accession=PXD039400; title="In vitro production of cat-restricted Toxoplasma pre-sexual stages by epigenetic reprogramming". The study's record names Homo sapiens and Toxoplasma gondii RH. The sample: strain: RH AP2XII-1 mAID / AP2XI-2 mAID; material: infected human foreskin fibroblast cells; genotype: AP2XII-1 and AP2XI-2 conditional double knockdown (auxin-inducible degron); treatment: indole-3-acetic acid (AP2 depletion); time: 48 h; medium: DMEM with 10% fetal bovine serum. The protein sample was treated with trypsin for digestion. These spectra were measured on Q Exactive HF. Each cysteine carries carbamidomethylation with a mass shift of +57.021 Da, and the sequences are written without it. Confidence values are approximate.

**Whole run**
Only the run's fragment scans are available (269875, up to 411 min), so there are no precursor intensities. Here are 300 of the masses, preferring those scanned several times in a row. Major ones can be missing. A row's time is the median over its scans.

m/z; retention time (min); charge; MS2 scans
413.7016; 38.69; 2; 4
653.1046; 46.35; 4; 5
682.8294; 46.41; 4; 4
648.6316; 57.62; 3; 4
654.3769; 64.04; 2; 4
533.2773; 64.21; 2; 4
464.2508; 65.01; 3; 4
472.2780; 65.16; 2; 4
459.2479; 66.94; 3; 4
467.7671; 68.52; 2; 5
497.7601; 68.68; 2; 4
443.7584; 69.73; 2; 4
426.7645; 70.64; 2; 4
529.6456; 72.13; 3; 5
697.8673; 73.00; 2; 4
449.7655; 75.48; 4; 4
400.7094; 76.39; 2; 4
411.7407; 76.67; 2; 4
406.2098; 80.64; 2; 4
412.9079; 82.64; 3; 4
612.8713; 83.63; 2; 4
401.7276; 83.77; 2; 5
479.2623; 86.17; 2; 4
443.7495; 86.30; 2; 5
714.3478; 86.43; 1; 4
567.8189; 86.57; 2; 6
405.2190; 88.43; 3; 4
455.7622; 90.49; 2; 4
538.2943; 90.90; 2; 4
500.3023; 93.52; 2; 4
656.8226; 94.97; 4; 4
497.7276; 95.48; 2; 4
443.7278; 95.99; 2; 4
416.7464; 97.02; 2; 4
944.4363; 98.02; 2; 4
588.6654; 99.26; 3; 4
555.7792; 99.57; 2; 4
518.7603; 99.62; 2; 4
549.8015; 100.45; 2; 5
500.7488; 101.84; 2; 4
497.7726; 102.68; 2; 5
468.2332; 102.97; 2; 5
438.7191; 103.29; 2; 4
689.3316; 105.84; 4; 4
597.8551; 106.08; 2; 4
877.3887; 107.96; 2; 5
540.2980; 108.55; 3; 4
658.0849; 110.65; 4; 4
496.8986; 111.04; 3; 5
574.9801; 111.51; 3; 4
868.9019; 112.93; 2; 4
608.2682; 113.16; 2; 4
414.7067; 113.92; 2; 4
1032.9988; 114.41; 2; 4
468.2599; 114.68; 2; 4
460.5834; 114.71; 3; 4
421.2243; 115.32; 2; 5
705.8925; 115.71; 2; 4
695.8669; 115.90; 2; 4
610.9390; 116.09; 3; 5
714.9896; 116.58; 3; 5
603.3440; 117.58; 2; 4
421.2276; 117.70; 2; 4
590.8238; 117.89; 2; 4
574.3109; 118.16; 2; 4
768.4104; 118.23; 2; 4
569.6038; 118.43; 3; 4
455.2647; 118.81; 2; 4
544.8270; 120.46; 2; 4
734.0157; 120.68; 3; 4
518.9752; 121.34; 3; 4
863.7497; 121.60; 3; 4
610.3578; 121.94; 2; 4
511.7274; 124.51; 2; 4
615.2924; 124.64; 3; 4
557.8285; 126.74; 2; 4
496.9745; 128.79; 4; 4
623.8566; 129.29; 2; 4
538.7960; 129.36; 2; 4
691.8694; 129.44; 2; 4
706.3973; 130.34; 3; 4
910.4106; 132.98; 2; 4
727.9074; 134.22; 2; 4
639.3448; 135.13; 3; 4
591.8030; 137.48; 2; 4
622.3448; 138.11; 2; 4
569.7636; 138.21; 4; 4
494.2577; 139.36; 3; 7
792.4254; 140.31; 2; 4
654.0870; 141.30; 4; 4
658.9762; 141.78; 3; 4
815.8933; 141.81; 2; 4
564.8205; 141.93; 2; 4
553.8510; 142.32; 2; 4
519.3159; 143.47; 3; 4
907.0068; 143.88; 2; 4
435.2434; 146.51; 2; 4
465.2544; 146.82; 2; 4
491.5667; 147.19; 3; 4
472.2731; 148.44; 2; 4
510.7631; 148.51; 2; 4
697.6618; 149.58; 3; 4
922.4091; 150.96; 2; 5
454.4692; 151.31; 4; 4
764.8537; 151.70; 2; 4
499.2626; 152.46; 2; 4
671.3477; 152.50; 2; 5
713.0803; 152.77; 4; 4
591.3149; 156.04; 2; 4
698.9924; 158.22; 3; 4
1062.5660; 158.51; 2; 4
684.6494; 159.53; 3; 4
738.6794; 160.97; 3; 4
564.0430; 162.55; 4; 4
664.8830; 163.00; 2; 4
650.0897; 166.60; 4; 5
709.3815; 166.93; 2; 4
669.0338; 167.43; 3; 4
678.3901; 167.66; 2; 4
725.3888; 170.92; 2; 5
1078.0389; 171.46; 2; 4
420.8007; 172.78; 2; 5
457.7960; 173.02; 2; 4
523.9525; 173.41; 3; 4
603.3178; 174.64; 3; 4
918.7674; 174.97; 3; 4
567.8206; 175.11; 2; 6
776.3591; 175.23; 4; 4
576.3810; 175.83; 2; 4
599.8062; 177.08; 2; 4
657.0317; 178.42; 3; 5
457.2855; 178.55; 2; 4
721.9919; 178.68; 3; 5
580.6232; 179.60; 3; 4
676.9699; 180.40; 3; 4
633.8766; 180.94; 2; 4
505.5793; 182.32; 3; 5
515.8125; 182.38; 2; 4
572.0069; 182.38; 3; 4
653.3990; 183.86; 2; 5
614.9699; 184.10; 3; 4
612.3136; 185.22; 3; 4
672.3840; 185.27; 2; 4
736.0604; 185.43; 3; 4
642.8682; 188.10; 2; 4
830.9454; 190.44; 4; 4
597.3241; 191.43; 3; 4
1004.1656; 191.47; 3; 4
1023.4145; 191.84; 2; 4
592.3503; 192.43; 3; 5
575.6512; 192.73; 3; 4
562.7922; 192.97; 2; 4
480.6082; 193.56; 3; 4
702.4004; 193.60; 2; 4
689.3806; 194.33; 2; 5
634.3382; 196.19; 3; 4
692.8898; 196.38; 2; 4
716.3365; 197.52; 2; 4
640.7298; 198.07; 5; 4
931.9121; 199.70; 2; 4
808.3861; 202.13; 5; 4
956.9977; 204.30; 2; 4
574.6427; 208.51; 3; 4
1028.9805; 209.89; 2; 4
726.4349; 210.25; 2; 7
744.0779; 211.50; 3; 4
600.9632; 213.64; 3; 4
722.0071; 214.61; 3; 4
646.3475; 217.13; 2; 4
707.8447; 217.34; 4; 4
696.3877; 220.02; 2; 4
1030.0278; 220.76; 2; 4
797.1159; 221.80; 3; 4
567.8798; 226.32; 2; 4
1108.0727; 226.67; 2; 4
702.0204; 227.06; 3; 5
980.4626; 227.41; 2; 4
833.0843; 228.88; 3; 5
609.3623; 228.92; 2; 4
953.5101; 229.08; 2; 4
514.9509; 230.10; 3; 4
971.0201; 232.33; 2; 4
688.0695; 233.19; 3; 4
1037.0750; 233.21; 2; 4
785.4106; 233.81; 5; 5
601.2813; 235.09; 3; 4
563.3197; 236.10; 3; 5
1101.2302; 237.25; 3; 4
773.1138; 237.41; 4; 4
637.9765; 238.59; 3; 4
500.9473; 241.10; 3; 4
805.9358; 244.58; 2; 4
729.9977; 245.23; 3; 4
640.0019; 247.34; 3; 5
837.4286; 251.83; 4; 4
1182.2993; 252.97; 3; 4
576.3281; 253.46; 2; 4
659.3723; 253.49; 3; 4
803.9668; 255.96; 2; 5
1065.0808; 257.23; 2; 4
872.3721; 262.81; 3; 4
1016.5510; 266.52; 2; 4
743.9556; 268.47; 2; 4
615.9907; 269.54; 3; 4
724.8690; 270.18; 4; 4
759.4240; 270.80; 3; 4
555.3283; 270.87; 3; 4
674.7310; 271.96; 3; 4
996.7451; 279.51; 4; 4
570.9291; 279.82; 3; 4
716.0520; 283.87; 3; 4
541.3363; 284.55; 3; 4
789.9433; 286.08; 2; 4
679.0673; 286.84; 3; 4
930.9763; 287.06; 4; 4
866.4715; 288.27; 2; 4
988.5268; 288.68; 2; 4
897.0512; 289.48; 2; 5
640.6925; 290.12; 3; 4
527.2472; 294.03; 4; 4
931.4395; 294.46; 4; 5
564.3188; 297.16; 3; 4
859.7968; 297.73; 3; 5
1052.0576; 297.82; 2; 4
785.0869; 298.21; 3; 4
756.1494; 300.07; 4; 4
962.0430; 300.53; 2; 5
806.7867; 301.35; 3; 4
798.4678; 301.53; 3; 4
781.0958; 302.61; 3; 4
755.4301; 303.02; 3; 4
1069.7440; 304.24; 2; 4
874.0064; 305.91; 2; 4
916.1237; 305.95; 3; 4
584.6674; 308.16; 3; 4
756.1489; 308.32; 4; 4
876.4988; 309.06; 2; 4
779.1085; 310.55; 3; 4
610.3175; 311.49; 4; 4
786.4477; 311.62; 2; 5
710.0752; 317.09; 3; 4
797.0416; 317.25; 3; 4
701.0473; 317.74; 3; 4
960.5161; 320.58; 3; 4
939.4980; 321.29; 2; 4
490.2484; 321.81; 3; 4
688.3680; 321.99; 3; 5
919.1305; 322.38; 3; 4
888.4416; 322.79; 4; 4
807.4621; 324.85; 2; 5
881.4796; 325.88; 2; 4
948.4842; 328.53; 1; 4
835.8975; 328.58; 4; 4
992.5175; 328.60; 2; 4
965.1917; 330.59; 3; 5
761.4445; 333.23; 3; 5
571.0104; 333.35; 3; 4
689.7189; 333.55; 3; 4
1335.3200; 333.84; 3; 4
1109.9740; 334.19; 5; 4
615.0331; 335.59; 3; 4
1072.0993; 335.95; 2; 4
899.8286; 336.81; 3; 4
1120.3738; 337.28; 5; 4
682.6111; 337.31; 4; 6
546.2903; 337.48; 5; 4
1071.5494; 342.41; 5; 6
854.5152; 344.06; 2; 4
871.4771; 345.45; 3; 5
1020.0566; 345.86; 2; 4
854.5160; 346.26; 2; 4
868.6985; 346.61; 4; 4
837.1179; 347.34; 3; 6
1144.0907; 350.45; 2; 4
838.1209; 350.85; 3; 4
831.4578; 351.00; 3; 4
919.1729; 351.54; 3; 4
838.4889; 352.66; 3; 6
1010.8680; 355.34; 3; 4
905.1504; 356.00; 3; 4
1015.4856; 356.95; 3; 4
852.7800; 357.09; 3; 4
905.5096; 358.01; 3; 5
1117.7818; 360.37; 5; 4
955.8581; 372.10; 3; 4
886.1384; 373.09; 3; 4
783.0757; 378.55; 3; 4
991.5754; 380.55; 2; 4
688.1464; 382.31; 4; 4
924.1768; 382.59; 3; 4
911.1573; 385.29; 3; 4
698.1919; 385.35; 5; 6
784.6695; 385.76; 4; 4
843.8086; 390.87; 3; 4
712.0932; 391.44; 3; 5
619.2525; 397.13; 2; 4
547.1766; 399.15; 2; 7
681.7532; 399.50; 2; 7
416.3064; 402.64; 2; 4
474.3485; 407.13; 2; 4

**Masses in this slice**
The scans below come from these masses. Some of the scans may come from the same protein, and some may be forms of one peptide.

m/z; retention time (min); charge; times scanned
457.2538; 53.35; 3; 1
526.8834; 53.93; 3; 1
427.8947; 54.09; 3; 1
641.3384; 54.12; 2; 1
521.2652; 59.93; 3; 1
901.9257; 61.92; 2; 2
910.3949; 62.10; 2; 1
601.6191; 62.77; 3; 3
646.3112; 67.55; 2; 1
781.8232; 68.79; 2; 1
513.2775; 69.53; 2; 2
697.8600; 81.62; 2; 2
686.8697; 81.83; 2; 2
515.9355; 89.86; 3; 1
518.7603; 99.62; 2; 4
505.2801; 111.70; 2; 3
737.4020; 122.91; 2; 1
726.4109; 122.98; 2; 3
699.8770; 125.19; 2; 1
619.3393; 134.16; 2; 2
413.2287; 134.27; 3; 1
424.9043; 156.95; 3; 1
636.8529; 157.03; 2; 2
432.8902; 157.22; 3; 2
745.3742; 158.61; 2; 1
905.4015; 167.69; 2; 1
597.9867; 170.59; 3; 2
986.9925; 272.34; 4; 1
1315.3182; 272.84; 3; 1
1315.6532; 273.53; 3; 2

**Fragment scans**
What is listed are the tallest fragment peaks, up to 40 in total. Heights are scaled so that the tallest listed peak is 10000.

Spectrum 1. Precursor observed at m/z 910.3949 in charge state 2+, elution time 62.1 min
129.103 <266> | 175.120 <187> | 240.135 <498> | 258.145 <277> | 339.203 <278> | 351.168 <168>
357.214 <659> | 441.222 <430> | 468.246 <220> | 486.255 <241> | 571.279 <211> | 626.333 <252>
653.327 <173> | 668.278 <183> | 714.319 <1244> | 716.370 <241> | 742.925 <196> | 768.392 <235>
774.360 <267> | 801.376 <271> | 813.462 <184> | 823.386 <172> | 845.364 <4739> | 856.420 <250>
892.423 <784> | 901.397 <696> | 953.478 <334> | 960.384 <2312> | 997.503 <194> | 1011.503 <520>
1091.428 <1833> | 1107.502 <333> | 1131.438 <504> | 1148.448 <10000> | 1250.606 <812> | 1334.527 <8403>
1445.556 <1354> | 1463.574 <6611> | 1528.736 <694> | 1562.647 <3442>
Ion assignments: 175.120 y1, 240.135 b2-H2O, 258.145 b2, 339.203 b3-H2O, 357.214 b3, 441.222 y3, 468.246 b4-H2O, 486.255 b4, 714.319 y6, 845.364 y7, 901.397 prec-H2O++, 960.384 y8, 1091.428 y9, 1148.448 y10, 1334.527 y11, 1445.556 y12-H2O, 1463.574 y12, 1562.647 y13
Best hit: EKVEWGMDMGSEHER
Confidence in the match: almost certain, 99%
Competing matches: none in contention

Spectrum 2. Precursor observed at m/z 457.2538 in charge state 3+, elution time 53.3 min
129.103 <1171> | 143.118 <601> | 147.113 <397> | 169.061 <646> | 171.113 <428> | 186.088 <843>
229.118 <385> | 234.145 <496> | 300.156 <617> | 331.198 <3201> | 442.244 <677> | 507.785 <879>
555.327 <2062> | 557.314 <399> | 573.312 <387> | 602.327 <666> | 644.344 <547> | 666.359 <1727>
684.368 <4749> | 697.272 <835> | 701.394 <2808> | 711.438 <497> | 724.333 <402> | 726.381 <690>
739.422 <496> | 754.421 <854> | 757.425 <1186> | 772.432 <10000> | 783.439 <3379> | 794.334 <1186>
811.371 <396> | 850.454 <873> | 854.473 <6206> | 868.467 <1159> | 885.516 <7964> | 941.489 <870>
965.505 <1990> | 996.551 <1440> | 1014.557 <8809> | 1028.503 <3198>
Ion assignments: 129.103 y1-H2O, 143.118 internal AV-CO, 147.113 y1, 169.061 b2-NH3, 171.113 internal AV, 186.088 b2, 229.118 internal VE, 234.145 y2, 300.156 internal AVE, 331.198 y3, 442.244 internal AVRD, 507.785 y9++, 557.314 y10++, 602.327 y5, 684.368 y6-NH3, 701.394 y6, 754.421 y7-H2O, 772.432 y7, 885.516 y8, 996.551 y9-H2O, 1014.557 y9
Best hit: GQAVELAVRDPSK
Confidence in the match: almost certain, 99%
Competing matches: none in contention

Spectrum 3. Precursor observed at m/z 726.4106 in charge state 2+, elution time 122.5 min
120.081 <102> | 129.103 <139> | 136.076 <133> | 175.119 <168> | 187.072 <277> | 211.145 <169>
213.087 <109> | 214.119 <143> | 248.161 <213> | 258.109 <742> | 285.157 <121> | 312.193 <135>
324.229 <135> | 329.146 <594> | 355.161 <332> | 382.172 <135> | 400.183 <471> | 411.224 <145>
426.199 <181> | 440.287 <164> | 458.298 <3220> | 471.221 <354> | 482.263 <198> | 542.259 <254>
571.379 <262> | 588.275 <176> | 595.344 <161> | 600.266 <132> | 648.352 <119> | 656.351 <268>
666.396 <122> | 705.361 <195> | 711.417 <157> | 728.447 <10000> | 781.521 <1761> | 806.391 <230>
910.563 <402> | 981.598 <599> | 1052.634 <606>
Ion assignments: 129.103 y1-H2O, 187.072 b2, 211.145 internal PL, 214.119 internal AAA, 248.161 y2, 258.109 b3, 285.157 internal AAAA, 312.193 internal PLT, 324.229 internal PLI, 329.146 b4, 382.172 b5-H2O, 400.183 b5, 411.224 internal AEPL, 440.287 y4-H2O, 458.298 y4, 471.221 b6, 542.259 b7, 571.379 y5, 781.521 y7, 910.563 y8, 981.598 y9, 1052.634 y10
Best hit: DAAAAAAEPLIPLTK
Confidence in the match: almost certain, 99%
Competing matches: none in contention

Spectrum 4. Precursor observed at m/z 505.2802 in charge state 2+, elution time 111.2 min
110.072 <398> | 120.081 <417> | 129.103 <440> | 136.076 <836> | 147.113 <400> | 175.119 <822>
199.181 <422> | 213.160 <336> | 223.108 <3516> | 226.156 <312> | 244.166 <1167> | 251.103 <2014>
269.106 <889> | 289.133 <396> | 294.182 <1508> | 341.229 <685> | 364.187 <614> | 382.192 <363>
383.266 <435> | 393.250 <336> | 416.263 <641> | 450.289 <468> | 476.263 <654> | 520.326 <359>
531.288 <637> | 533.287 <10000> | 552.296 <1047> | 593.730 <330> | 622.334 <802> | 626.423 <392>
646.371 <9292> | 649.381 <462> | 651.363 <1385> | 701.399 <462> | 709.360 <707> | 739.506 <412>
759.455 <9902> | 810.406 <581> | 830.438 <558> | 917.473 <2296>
Ion assignments: 136.076 Y immonium, 175.119 y1, 223.108 a2, 251.103 b2, 289.133 y2-NH3, 364.187 b3, 476.263 y4, 533.287 y5, 646.371 y6, 759.455 y7
Best hit: SYLIGAVMR
Confidence in the match: almost certain, 99%
Competing matches: none in contention
Likely also present: MHLGLVIPK, charge 2, m/z 504.31; its peaks: 147.113 y1, 244.166 y2, 269.106 b2, 382.192 b3, 552.296 b5, 626.423 y6, 651.363 b6, 739.506 y7

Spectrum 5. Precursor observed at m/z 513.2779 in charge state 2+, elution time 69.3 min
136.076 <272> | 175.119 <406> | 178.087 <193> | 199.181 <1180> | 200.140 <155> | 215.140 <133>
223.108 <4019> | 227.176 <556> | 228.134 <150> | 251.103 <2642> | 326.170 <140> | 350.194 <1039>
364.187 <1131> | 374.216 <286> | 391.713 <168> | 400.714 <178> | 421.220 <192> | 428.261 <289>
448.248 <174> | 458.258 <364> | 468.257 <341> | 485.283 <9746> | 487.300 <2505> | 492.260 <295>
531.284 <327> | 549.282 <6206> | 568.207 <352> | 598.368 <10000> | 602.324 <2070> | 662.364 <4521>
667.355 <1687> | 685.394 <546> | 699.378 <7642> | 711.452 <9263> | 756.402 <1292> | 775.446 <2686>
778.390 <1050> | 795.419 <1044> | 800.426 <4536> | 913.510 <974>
Compared with scan 4, this peptide measures about 16.00 Da heavier. The peaks in common include that scan's b2, b3 and y1. Shifted by that mass: scan 4's y4 to 492.260, y5 to 549.282, y6 to 662.364, y7 to 775.446.
Ion assignments: 136.076 Y immonium, 175.119 y1, 223.108 a2, 228.134 internal GAV, 251.103 b2, 364.187 b3, 421.220 y3, 428.261 y4-CH4SO, 485.283 y5-CH4SO, 492.260 y4, 549.282 y5, 598.368 y6-CH4SO, 662.364 y6, 711.452 y7-CH4SO, 775.446 y7
Best hit: SYLIGAVM[Oxidation]R
Confidence in the match: almost certain, 99%
Competing matches: none in contention

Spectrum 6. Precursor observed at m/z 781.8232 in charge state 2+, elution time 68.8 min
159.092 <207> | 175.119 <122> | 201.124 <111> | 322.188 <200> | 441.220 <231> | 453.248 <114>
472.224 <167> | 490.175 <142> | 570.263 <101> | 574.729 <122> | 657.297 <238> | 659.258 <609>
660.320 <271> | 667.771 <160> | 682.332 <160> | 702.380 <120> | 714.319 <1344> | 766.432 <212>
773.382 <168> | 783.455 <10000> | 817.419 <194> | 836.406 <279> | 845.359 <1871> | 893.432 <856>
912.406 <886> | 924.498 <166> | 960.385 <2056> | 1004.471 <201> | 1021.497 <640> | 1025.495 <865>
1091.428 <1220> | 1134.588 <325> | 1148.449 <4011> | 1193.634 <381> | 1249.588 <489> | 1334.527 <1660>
Compared with scan 1, this peptide measures about 257.14 Da lighter. Shared peaks include scan 1's y1, y3, y6, y7, y8, y9, y10 and y11.
Ion assignments: 159.092 W immonium, 175.119 y1, 201.124 a2, 441.220 y3, 472.224 b4, 490.175 internal WGMD, 570.263 y4, 574.729 y10++, 657.297 y5, 659.258 y11-NH3++, 667.771 y11++, 714.319 y6, 845.359 y7, 960.385 y8, 1091.428 y9, 1148.449 y10, 1334.527 y11
Best hit: VEWGMDMGSEHER
Confidence in the match: almost certain, 99%
Competing matches: none in contention

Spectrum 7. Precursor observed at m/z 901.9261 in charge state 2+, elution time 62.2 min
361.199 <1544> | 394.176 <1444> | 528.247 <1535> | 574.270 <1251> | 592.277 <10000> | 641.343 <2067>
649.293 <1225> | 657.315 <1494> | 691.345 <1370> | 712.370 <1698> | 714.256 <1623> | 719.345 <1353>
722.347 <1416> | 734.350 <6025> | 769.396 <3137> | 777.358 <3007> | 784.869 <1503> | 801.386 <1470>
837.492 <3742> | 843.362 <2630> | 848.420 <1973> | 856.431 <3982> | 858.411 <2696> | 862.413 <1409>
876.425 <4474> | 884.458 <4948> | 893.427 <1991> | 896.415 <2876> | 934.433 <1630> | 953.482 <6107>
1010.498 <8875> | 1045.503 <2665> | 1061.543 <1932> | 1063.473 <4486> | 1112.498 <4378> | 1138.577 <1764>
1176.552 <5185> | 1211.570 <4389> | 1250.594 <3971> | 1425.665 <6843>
Ion assignments: 394.176 y3, 574.270 y5-H2O, 592.277 y5, 649.293 internal PGHLED, 657.315 y11++, 691.345 y6, 734.350 y13++, 784.869 y14++, 801.386 y7-H2O, 858.411 y15++, 934.433 y8, 1063.473 y9, 1112.498 b10, 1176.552 y10, 1211.570 b11
Best hit: SFTPGHLEDQVPTSCK
Confidence in the match: almost certain, 99%
Competing matches: none in contention

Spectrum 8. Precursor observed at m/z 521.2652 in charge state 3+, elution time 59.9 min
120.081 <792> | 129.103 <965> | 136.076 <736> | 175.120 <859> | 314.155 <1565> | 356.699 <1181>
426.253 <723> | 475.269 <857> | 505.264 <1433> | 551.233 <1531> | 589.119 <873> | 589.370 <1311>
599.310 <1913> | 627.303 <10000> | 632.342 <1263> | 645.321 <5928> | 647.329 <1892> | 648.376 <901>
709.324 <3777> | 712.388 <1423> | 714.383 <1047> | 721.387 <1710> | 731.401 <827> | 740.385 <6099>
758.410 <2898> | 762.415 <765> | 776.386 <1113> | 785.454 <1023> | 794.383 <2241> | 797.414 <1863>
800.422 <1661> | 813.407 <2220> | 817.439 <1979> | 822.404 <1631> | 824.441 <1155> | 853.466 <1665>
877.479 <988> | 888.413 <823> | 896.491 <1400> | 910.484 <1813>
Ion assignments: 120.081 F immonium, 129.103 y1-H2O, 314.155 b5++, 505.264 y5, 599.310 a5, 627.303 b5, 645.321 y7-CH4SO, 709.324 y7, 712.388 a6, 740.385 b6, 758.410 y8-CH4SO, 822.404 y8, 853.466 b7, 910.484 b8
Best hit: GHRFEILGM[Oxidation]TDAAK
Confidence in the match: highly likely, 90%
Competing matches: none in contention

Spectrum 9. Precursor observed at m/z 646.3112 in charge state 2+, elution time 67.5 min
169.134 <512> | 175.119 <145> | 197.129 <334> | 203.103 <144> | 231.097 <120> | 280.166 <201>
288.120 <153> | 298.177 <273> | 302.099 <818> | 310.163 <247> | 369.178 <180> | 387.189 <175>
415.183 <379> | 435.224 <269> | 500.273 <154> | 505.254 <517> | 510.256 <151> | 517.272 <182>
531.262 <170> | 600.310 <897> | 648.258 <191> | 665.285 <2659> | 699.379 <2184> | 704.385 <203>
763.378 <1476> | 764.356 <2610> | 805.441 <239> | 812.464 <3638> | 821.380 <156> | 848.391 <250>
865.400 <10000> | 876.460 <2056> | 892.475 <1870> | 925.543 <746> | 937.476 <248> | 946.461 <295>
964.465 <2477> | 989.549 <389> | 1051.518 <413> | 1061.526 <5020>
Ion assignments: 169.134 internal PV-CO, 175.119 y1, 197.129 internal PV, 203.103 a2, 231.097 b2, 280.166 internal TPV-H2O, 298.177 internal TPV, 505.254 y4, 510.256 b5-H2O, 531.262 y9++, 648.258 y5-NH3, 665.285 y5, 764.356 y6, 865.400 y7, 946.461 y8-H2O, 964.465 y8, 1061.526 y9
Best hit: ETPVTVCGWSR
Confidence in the match: almost certain, 99%
Competing matches: none in contention

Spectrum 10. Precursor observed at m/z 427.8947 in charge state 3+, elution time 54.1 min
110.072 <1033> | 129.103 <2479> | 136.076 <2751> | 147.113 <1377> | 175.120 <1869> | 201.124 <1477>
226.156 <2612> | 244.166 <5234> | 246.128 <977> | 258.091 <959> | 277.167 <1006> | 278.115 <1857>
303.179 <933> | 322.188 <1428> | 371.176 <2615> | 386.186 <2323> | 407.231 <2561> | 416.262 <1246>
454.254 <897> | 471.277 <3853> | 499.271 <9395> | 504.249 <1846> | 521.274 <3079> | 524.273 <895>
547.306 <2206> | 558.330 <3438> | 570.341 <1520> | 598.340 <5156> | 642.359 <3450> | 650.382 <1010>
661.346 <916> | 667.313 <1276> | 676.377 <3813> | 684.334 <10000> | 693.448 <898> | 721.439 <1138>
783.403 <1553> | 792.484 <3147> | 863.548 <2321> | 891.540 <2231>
Ion assignments: 129.103 y1-H2O, 136.076 Y immonium, 147.113 y1, 226.156 b2, 244.166 y2, 258.091 internal PC, 278.115 internal YN, 371.176 internal PCI, 386.186 b3, 407.231 y3, 471.277 a4, 499.271 b4, 504.249 y4-NH3, 521.274 y4, 570.341 a5, 598.340 b5, 667.313 y5-NH3, 684.334 y5, 783.403 y6
Best hit: KPCIVYNYPK
Confidence in the match: almost certain, 99%
Competing matches: none in contention

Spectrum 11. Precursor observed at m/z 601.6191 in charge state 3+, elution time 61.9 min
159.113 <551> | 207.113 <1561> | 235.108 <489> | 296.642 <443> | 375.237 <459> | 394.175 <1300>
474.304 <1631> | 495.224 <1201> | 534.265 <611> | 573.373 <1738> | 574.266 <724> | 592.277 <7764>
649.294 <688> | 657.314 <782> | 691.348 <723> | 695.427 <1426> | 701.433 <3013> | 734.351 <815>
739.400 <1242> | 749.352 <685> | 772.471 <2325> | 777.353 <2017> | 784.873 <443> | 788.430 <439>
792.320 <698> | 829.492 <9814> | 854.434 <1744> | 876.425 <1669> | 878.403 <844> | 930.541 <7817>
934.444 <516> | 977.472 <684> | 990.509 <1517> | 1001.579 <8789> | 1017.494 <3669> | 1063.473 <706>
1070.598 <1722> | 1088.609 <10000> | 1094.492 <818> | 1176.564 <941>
The same neutral mass as scan 7, in a different charge state and at about the same time. Shared peaks include that scan's y5, y6, y8, y9, y10, y11++, y13++ and y14++.
Ion assignments: 207.113 a2, 235.108 b2, 296.642 y5++, 394.175 y3, 495.224 y4, 534.265 internal PGHLE, 574.266 y5-H2O, 592.277 y5, 649.294 internal PGHLED, 657.314 y11++, 691.348 y6, 734.351 y13++, 784.873 y14++, 934.444 y8, 1063.473 y9, 1094.492 b10-H2O, 1176.564 y10
Best hit: SFTPGHLEDQVPTSCK
Confidence in the match: almost certain, 99%
Competing matches: none in contention
Likely also present: ISATGAQVVLSR, charge 2, m/z 601.35; its peaks: 375.237 y3, 474.304 y4, 573.373 y5, 701.433 y6, 772.471 y7, 829.492 y8, 930.541 y9, 1001.579 y10, 1088.609 y11

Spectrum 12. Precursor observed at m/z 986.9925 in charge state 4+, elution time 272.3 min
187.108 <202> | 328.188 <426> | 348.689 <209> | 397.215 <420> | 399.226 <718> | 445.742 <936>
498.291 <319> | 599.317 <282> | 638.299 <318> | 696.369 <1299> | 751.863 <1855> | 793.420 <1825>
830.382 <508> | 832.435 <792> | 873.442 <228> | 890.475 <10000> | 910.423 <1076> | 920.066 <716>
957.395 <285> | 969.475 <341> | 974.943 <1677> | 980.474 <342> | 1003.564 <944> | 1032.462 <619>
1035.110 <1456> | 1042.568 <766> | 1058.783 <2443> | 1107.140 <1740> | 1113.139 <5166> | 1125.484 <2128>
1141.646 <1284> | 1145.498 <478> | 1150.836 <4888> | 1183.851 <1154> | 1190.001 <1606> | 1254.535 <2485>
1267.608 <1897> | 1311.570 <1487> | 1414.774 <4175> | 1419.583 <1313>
Ion assignments: 348.689 y6++, 397.215 y7++, 445.742 y8++, 599.317 y5, 696.369 y6, 793.420 y7, 832.435 b7, 873.442 y8-NH3, 890.475 y8, 1003.564 y9, 1042.568 b9, 1141.646 b10
Best hit: GFLYIHTPIVTASDCEGAGEM[Oxidation]FQVSTLLPPPPPETR with an M+1 precursor
Confidence in the match: about even, 60%
Competing matches: none in contention

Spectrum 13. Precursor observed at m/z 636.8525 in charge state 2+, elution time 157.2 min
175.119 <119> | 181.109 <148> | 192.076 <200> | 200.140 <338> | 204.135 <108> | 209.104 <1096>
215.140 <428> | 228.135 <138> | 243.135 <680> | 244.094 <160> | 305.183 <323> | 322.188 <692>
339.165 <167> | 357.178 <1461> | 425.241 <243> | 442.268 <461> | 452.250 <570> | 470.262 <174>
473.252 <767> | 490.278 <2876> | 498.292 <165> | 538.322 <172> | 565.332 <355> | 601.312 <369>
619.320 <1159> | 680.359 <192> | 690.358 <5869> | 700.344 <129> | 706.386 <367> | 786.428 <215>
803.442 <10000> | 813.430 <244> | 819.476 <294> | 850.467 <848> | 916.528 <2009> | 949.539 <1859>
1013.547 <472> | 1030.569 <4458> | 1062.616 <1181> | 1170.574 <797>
Ion assignments: 175.119 y1, 200.140 internal NI-CO, 215.140 a2, 228.135 internal NI, 243.135 b2, 244.094 internal EN, 339.165 b3-H2O, 357.178 b3, 442.268 a4, 452.250 b4-H2O, 470.262 b4, 473.252 y4-NH3, 490.278 y4, 565.332 b5-H2O, 601.312 y5-H2O, 619.320 y5, 690.358 y6, 803.442 y7, 916.528 y8, 1013.547 y9-NH3, 1030.569 y9
Best hit: LENILAEPFAR
Confidence in the match: almost certain, 99%
Competing matches: none in contention
Likely also present: AHIVGLDIFTGK, charge 2, m/z 635.86; its peaks: 204.135 y2, 209.104 b2, 305.183 y3, 322.188 b3, 680.359 y6, 706.386 b7, 819.476 b8, 850.467 y8, 949.539 y9, 1062.616 y10

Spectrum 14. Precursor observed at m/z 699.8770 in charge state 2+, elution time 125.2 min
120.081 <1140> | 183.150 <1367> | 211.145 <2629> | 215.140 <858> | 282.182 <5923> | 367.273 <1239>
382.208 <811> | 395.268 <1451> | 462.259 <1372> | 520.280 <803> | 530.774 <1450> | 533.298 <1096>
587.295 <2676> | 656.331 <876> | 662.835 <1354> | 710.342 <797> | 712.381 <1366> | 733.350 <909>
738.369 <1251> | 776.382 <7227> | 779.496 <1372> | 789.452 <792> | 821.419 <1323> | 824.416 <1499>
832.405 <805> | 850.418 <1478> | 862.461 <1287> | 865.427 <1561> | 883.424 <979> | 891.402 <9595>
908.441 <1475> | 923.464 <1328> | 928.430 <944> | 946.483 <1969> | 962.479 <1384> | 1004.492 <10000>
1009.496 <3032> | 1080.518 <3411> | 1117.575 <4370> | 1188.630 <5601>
Ion assignments: 183.150 a2, 211.145 b2, 282.182 b3, 367.273 a4, 395.268 b4, 462.259 y4, 533.298 y5, 776.382 y8, 891.402 y9, 1004.492 y10, 1117.575 y11, 1188.630 y12
Best hit: [Delta:H(2)C(2)]-LAALLDGGEASVEK
Confidence in the match: more likely than not, 80%
Competing matches: none in contention

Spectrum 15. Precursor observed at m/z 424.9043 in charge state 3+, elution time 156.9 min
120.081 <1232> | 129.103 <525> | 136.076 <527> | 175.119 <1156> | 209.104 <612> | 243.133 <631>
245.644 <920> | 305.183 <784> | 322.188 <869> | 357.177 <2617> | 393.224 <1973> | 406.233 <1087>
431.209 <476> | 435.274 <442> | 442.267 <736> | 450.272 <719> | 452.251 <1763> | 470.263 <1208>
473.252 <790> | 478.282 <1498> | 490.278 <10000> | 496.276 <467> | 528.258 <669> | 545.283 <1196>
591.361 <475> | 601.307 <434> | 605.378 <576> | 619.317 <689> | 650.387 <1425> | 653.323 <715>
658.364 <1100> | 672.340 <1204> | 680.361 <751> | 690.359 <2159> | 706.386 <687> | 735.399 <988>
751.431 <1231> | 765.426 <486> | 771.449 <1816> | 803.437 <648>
The same neutral mass as scan 13, at another charge and at about the same time. Shared peaks include scan 13's b2, b3, b4, y1, y4, y5, y6 and y7.
Ion assignments: 120.081 F immonium, 175.119 y1, 243.133 b2, 245.644 y4++, 357.177 b3, 393.224 y3, 442.267 a4, 452.251 b4-H2O, 470.263 b4, 473.252 y4-NH3, 490.278 y4, 601.307 y5-H2O, 619.317 y5, 672.340 y6-H2O, 690.359 y6, 765.426 b7-H2O, 803.437 y7
Best hit: LENILAEPFAR
Confidence in the match: almost certain, 99%
Competing matches: none in contention
Likely also present: AHIVGLDIFTGK, charge 3, m/z 424.24; its peaks: 209.104 b2, 305.183 y3, 322.188 b3, 591.361 b6, 680.361 y6, 706.386 b7

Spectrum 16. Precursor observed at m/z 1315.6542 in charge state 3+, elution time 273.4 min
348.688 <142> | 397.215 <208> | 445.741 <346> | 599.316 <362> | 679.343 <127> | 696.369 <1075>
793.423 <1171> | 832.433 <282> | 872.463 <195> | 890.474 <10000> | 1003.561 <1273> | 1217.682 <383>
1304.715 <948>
Ion assignments: 348.688 y6++, 397.215 y7++, 445.741 y8++, 599.316 y5, 679.343 y6-NH3, 696.369 y6, 793.423 y7, 832.433 b7, 872.463 y8-H2O, 890.474 y8, 1003.561 y9, 1217.682 y11, 1304.715 y12
Best hit: GFLYIHTPIVTASDCEGAGEM[Oxidation]FQVSTLLPPPPPETR with an M+1 precursor
Confidence in the match: about even, 60%
Competing matches: none in contention

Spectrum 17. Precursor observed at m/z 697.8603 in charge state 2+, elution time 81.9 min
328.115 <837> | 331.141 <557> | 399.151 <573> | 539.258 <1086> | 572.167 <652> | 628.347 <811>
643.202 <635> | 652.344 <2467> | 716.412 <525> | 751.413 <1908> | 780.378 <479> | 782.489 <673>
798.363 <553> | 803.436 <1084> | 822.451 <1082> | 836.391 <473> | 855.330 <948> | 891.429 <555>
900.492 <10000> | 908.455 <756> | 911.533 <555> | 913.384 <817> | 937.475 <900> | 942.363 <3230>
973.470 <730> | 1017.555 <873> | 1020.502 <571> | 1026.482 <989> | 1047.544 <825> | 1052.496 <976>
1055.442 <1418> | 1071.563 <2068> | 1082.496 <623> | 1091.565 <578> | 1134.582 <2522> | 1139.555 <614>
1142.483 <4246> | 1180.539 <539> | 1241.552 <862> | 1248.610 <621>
Ion assignments: 913.384 y9, 1020.502 b11, 1026.482 y10, 1139.555 y11, 1248.610 b13
Best hit: LAALLDGGEASVEK + a sodium ion in place of a proton (+21.982 Da) (site open)
Confidence in the match: about even, 40%
Competing matches: none in contention

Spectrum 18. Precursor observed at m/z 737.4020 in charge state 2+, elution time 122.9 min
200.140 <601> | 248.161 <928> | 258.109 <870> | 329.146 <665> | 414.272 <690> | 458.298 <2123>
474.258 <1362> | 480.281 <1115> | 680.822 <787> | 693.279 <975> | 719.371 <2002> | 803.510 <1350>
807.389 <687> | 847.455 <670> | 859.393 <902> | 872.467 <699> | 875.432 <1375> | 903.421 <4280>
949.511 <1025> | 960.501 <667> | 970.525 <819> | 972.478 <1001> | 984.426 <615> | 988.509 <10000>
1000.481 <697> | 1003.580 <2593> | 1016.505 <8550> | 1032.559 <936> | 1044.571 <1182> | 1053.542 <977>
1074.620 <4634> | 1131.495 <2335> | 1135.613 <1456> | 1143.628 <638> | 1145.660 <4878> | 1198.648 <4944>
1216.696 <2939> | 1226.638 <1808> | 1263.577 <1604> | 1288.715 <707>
Compared with scan 3, the neutral mass is about 21.98 Da heavier. The peaks in common include scan 3's b3, b4, y2 and y4. Moved by the same mass: that scan's y9 to 1003.580, y10 to 1074.620.
Ion assignments: 248.161 y2, 258.109 b3, 329.146 b4, 458.298 y4, 693.279 b8, 875.432 a10, 903.421 b10, 988.509 a11, 1003.580 y9, 1016.505 b11, 1074.620 y10, 1145.660 y11, 1198.648 a13, 1216.696 y12, 1226.638 b13
Best hit: DAAAAAAEPLIPLTK with a sodium ion in place of a proton (+21.982 Da); the site is not settled
Confidence in the match: highly likely, 90%
Competing matches: none in contention

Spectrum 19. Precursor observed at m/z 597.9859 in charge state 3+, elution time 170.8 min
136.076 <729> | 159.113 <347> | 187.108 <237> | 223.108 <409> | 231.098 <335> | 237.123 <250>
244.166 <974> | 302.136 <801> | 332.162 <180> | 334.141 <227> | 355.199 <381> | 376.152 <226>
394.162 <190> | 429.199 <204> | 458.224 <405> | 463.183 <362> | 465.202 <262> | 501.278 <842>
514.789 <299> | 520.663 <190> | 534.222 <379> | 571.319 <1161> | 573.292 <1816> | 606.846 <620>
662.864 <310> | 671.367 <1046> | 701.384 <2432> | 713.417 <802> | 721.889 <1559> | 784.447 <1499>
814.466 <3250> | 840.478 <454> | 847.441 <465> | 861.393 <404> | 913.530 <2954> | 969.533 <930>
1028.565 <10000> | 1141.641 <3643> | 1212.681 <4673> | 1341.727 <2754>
Ion assignments: 136.076 Y immonium, 159.113 a2, 187.108 b2, 231.098 internal TE, 244.166 y2, 302.136 internal TEA, 332.162 b3-H2O, 355.199 y3-H2O, 376.152 internal YTE-H2O, 394.162 internal YTE, 429.199 internal EAID, 458.224 internal KAEE, 465.202 internal YTEA, 514.789 y9++, 571.319 y10++, 573.292 y5, 606.846 y11++, 671.367 y12++, 701.384 y6, 721.889 y13++, 814.466 y7, 861.393 b8-H2O, 913.530 y8, 1028.565 y9, 1141.641 y10, 1212.681 y11, 1341.727 y12
Best hit: VSYTEAIDVLKAEEPK
Confidence in the match: almost certain, 99%
Competing matches: none in contention

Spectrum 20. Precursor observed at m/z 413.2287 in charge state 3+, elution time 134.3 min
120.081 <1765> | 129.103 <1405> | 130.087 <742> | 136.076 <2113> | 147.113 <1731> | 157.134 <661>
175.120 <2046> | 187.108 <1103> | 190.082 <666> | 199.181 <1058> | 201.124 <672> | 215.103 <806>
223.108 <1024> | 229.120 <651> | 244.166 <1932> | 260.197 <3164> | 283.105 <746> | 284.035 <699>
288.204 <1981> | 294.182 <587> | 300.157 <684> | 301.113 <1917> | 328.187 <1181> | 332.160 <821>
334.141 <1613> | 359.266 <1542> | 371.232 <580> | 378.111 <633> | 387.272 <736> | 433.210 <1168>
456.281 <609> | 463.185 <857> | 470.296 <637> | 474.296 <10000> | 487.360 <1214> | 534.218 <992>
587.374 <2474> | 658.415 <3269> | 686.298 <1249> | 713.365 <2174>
Compared with scan 19, the neutral mass is about 554.27 Da lighter. Shared peaks include scan 19's b2. Shifted by that mass: scan 19's y6 to 147.113 (y1 here), y7 to 260.197 (y2 here), y8 to 359.266 (y3 here), y9 to 474.296 (y4 here), y10 to 587.374 (y5 here).
Ion assignments: 129.103 y1-H2O, 130.087 y1-NH3, 136.076 Y immonium, 147.113 y1, 187.108 b2, 201.124 internal ID-CO, 215.103 internal DV, 229.120 internal ID, 260.197 y2, 300.157 internal AID, 328.187 internal IDV, 332.160 b3-H2O, 359.266 y3, 433.210 b4-H2O, 456.281 y4-H2O, 474.296 y4, 587.374 y5, 658.415 y6
Best hit: VSYTEAIDVLK
Confidence in the match: almost certain, 99%
Competing matches: none in contention

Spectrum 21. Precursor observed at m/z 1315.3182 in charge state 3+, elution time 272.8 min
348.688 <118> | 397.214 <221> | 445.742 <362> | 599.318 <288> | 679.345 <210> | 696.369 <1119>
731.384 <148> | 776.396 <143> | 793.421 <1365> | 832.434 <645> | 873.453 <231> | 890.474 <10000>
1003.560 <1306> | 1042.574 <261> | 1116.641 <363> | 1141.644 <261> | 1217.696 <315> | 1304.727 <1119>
Ion assignments: 348.688 y6++, 397.214 y7++, 445.742 y8++, 599.318 y5, 679.345 y6-NH3, 696.369 y6, 731.384 b6, 776.396 y7-NH3, 793.421 y7, 832.434 b7, 873.453 y8-NH3, 890.474 y8, 1003.560 y9, 1042.574 b9, 1116.641 y10, 1141.644 b10, 1217.696 y11, 1304.727 y12
Best hit: GFLYIHTPIVTASDCEGAGEM[Oxidation]FQVSTLLPPPPPETR
Confidence in the match: highly likely, 90%
Competing matches: none in contention

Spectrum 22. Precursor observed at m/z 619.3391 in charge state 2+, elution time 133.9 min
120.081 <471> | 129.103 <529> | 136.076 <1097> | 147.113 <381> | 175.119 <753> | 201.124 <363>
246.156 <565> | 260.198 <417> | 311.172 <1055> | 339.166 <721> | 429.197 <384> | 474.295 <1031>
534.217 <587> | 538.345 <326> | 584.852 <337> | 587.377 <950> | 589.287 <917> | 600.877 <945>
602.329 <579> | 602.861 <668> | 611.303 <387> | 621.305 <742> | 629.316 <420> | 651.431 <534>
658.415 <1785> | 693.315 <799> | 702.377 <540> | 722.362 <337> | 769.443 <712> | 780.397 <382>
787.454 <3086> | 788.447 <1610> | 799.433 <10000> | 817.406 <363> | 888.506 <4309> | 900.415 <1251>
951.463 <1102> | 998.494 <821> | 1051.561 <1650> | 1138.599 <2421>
The same neutral mass as scan 20, at another charge and at about the same time. Shared peaks include that scan's y1, y2, y4, y5 and y6.
Ion assignments: 129.103 y1-H2O, 136.076 Y immonium, 147.113 y1, 260.198 y2, 429.197 internal EAID, 474.295 y4, 587.377 y5, 658.415 y6, 769.443 y7-H2O, 787.454 y7, 888.506 y8, 1051.561 y9, 1138.599 y10
Best hit: VSYTEAIDVLK
Confidence in the match: almost certain, 99%
Competing matches: none in contention

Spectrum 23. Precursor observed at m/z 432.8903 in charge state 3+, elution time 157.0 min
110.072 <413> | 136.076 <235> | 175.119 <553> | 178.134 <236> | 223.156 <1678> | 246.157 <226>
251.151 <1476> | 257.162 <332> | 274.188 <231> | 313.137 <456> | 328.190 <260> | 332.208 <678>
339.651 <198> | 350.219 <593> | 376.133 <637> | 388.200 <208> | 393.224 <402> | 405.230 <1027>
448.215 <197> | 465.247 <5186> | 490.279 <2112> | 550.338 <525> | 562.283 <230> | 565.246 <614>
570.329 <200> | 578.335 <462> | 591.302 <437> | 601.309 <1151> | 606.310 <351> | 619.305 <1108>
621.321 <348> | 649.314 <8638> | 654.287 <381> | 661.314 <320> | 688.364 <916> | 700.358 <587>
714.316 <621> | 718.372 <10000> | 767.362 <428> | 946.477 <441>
Ion assignments: 175.119 y1, 246.157 y2, 313.137 y5-H2O++, 393.224 y3, 490.279 y4, 714.316 y6
Best hit: LENILAEPFAR + an aluminium ion in place of three protons (+23.958 Da) (site open)
Confidence in the match: about even, 40%
Competing matches: none in contention

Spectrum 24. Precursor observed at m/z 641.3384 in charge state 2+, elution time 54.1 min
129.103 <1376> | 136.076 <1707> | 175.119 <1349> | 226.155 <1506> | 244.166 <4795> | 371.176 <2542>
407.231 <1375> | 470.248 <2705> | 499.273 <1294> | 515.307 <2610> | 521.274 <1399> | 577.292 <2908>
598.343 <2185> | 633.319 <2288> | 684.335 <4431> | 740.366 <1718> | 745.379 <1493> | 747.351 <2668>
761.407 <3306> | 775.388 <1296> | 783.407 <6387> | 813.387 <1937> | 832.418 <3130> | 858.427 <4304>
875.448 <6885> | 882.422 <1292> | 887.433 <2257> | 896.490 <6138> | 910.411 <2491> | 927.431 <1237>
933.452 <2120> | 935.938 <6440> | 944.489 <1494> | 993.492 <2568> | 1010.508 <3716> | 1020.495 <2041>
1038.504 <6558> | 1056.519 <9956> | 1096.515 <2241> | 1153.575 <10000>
The same neutral mass as scan 10, in a different charge state and at about the same time. Recurring here: scan 10's b2, b4, b5, y2, y3, y4, y5 and y6.
Ion assignments: 129.103 y1-H2O, 136.076 Y immonium, 226.155 b2, 244.166 y2, 371.176 internal PCI, 407.231 y3, 470.248 internal PCIV, 499.273 b4, 521.274 y4, 577.292 y9++, 598.343 b5, 684.335 y5, 747.351 internal PCIVYN, 761.407 b6, 783.407 y6, 858.427 b7-NH3, 875.448 b7, 896.490 y7, 1020.495 b8-H2O, 1038.504 b8, 1056.519 y8, 1153.575 y9
Best hit: KPCIVYNYPK
Confidence in the match: almost certain, 99%
Competing matches: none in contention

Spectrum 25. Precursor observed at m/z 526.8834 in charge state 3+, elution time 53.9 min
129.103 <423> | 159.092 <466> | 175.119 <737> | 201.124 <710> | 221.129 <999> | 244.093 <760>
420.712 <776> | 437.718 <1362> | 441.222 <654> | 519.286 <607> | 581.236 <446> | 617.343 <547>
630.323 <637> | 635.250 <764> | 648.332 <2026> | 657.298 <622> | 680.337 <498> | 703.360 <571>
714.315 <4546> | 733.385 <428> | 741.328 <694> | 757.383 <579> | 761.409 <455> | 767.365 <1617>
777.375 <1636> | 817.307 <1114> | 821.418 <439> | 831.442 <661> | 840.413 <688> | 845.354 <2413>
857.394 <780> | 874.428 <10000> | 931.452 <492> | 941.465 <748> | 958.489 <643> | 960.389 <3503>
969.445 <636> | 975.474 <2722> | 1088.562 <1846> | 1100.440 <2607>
Against scan 6, this peptide measures about 16.00 Da heavier. The peaks in common include scan 6's y1, y3, y5, y6, y7 and y8.
Ion assignments: 159.092 W immonium, 175.119 y1, 201.124 a2, 441.222 y3, 657.298 y5, 714.315 y6, 845.354 y7, 960.389 y8, 1100.440 y10-CH4SO
Best hit: VEWGM[Oxidation]DMGSEHER
Confidence in the match: almost certain, 98%
Competing matches: none in contention

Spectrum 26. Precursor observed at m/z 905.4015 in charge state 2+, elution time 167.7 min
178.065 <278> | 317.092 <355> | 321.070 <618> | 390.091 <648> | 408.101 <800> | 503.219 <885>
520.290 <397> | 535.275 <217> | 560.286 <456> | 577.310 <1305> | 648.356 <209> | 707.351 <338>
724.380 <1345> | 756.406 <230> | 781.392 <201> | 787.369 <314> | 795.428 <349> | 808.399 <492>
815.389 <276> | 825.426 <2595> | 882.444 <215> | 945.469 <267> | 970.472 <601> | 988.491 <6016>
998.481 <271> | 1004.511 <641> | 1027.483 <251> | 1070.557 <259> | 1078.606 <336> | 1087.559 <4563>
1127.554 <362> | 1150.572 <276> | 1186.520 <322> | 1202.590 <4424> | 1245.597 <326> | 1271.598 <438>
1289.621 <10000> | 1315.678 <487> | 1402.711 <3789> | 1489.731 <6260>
Ion assignments: 321.070 b2, 390.091 b3-H2O, 408.101 b3, 520.290 y4, 535.275 y9-H2O++, 560.286 y5-NH3, 577.310 y5, 707.351 y6-NH3, 724.380 y6, 808.399 y7-NH3, 825.426 y7, 970.472 y8-H2O, 988.491 y8, 1087.559 y9, 1202.590 y10, 1271.598 y11-H2O, 1289.621 y11, 1402.711 y12, 1489.731 y13
Best hit: CCSLSDVYTFGPTFR
Confidence in the match: almost certain, 99%
Competing matches: none in contention

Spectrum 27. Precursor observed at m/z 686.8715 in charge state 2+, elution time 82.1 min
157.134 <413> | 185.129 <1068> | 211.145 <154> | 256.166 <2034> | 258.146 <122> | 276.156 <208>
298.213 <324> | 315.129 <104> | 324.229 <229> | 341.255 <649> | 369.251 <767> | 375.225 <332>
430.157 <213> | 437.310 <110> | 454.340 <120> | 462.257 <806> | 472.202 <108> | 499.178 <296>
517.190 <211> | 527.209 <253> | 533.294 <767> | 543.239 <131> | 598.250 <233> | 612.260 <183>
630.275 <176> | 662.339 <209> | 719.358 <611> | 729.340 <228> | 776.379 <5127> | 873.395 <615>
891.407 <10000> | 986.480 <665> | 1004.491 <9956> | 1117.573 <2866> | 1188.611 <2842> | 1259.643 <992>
Ion assignments: 157.134 a2, 185.129 b2, 256.166 b3, 258.146 y2-H2O, 276.156 y2, 298.213 internal ALL, 315.129 internal GGEA, 341.255 a4, 369.251 b4, 375.225 y3, 462.257 y4, 533.294 y5, 662.339 y6, 719.358 y7, 776.379 y8, 873.395 y9-H2O, 891.407 y9, 986.480 y10-H2O, 1004.491 y10, 1117.573 y11, 1188.611 y12, 1259.643 y13
Best hit: LAALLDGGEASVEK
Confidence in the match: almost certain, 99%
Competing matches: none in contention

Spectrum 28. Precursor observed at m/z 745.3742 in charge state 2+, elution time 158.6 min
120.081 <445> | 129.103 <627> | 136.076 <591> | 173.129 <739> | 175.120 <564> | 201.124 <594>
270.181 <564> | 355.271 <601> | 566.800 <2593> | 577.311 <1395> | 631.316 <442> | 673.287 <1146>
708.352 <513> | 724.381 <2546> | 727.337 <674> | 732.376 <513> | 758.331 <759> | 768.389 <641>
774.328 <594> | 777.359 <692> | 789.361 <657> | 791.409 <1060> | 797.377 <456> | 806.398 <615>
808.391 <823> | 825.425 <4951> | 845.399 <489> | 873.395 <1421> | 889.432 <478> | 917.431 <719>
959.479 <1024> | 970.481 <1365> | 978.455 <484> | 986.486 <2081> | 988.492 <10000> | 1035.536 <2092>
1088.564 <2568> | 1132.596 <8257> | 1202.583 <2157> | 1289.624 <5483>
Compared with scan 26, this peptide measures about 320.05 Da lighter. The peaks in common include that scan's y5, y6, y7, y8, y10 and y11.
Ion assignments: 120.081 F immonium, 136.076 Y immonium, 173.129 a2, 175.120 y1, 201.124 b2, 577.311 y5, 724.381 y6, 825.425 y7, 970.481 y8-H2O, 988.492 y8, 1202.583 y10, 1289.624 y11
Best hit: SLSDVYTFGPTFR
Confidence in the match: almost certain, 99%
Competing matches: none in contention

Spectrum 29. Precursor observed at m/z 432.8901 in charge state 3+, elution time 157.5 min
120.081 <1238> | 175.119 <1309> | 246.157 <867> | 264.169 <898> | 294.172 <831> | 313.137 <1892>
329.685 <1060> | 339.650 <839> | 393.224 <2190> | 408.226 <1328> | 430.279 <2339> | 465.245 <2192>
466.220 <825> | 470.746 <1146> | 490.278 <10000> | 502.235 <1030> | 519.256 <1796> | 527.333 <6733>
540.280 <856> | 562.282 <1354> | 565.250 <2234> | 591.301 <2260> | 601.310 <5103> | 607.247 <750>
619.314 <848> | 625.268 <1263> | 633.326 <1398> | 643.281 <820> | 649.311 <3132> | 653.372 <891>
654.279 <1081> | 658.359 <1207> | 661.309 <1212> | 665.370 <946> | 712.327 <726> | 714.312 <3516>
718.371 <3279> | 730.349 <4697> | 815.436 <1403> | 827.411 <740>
Compared with scan 15, the neutral mass is about 23.96 Da heavier. Shared peaks include that scan's y1, y3 and y4. Shifted by that mass: that scan's y5 to 643.281, y6 to 714.312, y7 to 827.411.
Ion assignments: 120.081 F immonium, 175.119 y1, 246.157 y2, 313.137 y5-H2O++, 393.224 y3, 470.746 y8++, 490.278 y4, 519.256 y9-NH3++, 625.268 y5-H2O, 643.281 y5, 714.312 y6, 827.411 y7
Best hit: LENILAEPFAR with an aluminium ion in place of three protons (+23.958 Da) (unlocalised)
Confidence in the match: highly likely, 90%
Competing matches: none in contention

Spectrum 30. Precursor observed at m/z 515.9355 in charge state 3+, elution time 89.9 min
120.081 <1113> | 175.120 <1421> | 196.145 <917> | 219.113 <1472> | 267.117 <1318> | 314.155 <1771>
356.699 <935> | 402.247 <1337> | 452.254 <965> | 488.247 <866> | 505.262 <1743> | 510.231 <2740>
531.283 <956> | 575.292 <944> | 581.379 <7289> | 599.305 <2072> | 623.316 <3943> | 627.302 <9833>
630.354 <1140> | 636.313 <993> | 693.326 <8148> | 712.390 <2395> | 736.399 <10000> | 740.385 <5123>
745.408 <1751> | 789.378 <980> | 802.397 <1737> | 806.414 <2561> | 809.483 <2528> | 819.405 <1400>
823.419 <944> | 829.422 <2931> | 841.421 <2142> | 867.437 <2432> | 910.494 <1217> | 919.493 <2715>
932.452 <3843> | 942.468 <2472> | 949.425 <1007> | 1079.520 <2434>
Compared with scan 8, this peptide measures about 15.99 Da lighter. The peaks in common include scan 8's b5, b5++, b6, b8 and y5. Moved by the same mass: that scan's y7 to 693.326, y8 to 806.414.
Ion assignments: 120.081 F immonium, 314.155 b5++, 505.262 y5, 599.305 a5, 627.302 b5, 636.313 y6, 693.326 y7, 712.390 a6, 740.385 b6, 789.378 y8-NH3, 806.414 y8, 910.494 b8, 919.493 y9
Best hit: GHRFEILGMTDAAK
Confidence in the match: highly likely, 90%
Competing matches: none in contention

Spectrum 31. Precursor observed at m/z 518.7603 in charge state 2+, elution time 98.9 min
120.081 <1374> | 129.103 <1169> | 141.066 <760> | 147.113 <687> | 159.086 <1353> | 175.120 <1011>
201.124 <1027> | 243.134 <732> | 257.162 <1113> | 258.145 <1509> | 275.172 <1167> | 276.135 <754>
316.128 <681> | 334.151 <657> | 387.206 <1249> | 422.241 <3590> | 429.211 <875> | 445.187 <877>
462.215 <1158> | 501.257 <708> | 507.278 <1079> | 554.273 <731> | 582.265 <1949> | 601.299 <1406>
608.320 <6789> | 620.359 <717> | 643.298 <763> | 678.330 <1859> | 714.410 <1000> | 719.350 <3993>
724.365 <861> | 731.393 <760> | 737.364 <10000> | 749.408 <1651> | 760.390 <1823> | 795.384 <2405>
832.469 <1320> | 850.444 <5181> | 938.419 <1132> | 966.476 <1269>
Ion assignments: 120.081 F immonium, 129.103 y1-H2O, 147.113 y1, 243.134 internal IE, 257.162 y2-H2O, 258.145 y2-NH3, 275.172 y2, 276.135 internal FQ, 316.128 internal EW, 422.241 y3, 429.211 internal IEW, 462.215 internal WFQ, 608.320 y4, 719.350 y5-H2O, 737.364 y5, 850.444 y6
Best hit: ADIEWFQK
Confidence in the match: almost certain, 99%
Competing matches: none in contention

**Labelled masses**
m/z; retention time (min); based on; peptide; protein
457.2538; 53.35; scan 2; GQAVELAVRDPSK; asparagine--tRNA ligase (A0A7J6K728)
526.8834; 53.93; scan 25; VEWGM[Oxidation]DMGSEHER; asparagine--tRNA ligase (A0A7J6K728)
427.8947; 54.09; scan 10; KPCIVYNYPK; asparagine--tRNA ligase (A0A7J6K728)
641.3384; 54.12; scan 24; KPCIVYNYPK; asparagine--tRNA ligase (A0A7J6K728)
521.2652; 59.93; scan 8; GHRFEILGM[Oxidation]TDAAK; asparagine--tRNA ligase (A0A7J6K728)
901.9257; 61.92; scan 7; SFTPGHLEDQVPTSCK; asparagine--tRNA ligase (A0A7J6K728)
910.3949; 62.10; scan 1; EKVEWGMDMGSEHER; asparagine--tRNA ligase (A0A7J6K728)
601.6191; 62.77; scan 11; SFTPGHLEDQVPTSCK; asparagine--tRNA ligase (A0A7J6K728)
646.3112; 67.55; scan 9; ETPVTVCGWSR; asparagine--tRNA ligase (A0A7J6K728)
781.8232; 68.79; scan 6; VEWGMDMGSEHER; asparagine--tRNA ligase (A0A7J6K728)
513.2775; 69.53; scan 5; SYLIGAVM[Oxidation]R; asparagine--tRNA ligase (A0A7J6K728)
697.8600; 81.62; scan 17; LAALLDGGEASVEK plus a sodium ion in place of a proton (+21.982 Da), site not determined (only a guess); asparagine--tRNA ligase (A0A7J6K728), if the peptide is right
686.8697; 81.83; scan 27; LAALLDGGEASVEK; asparagine--tRNA ligase (A0A7J6K728)
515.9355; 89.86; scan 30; GHRFEILGMTDAAK; asparagine--tRNA ligase (A0A7J6K728)
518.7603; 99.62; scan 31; ADIEWFQK; asparagine--tRNA ligase (A0A7J6K728)
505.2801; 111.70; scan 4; SYLIGAVMR; asparagine--tRNA ligase (A0A7J6K728)
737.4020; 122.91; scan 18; DAAAAAAEPLIPLTK plus a sodium ion in place of a proton (+21.982 Da), site not determined; asparagine--tRNA ligase (A0A7J6K728)
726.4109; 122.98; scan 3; DAAAAAAEPLIPLTK; asparagine--tRNA ligase (A0A7J6K728)
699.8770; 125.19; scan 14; [Delta:H(2)C(2)]-LAALLDGGEASVEK (uncertain); asparagine--tRNA ligase (A0A7J6K728), if the peptide is right
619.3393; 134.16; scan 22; VSYTEAIDVLK; asparagine--tRNA ligase (A0A7J6K728)
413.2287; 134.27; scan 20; VSYTEAIDVLK; asparagine--tRNA ligase (A0A7J6K728)
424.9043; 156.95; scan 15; LENILAEPFAR; asparagine--tRNA ligase (A0A7J6K728)
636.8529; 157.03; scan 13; LENILAEPFAR; asparagine--tRNA ligase (A0A7J6K728)
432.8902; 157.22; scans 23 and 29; LENILAEPFAR plus an aluminium ion in place of three protons (+23.958 Da), site not determined; asparagine--tRNA ligase (A0A7J6K728)
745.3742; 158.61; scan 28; SLSDVYTFGPTFR; asparagine--tRNA ligase (A0A7J6K728)
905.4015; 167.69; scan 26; CCSLSDVYTFGPTFR; asparagine--tRNA ligase (A0A7J6K728)
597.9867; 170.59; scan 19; VSYTEAIDVLKAEEPK; asparagine--tRNA ligase (A0A7J6K728)
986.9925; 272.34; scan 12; GFLYIHTPIVTASDCEGAGEM[Oxidation]FQVSTLLPPPPPETR with an M+1 precursor (uncertain); asparagine--tRNA ligase (A0A7J6K728), if the peptide is right
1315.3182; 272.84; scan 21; GFLYIHTPIVTASDCEGAGEM[Oxidation]FQVSTLLPPPPPETR; asparagine--tRNA ligase (A0A7J6K728)
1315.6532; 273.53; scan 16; GFLYIHTPIVTASDCEGAGEM[Oxidation]FQVSTLLPPPPPETR with an M+1 precursor (uncertain); asparagine--tRNA ligase (A0A7J6K728), if the peptide is right

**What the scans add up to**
- Scans 1, 2, 3, 4, 5, 6, 7, 8, 9, 10, 11, 13, 15, 18, 19, 20, 21, 22, 24, 25, 26, 27, 28, 29, 30 and 31: 17 peptides of asparagine--tRNA ligase (TGRH88_080960, A0A7J6K728, Toxoplasma gondii). These scans cover residues 143-158, 173-186, 191-201, 262-288, 311-319, 336-371, 384-398, 428-442, 491-498, 508-534, 539-553 and 562-571 of its 676 residues. Scans 12, 14, 16, 17 and 23 may belong here too.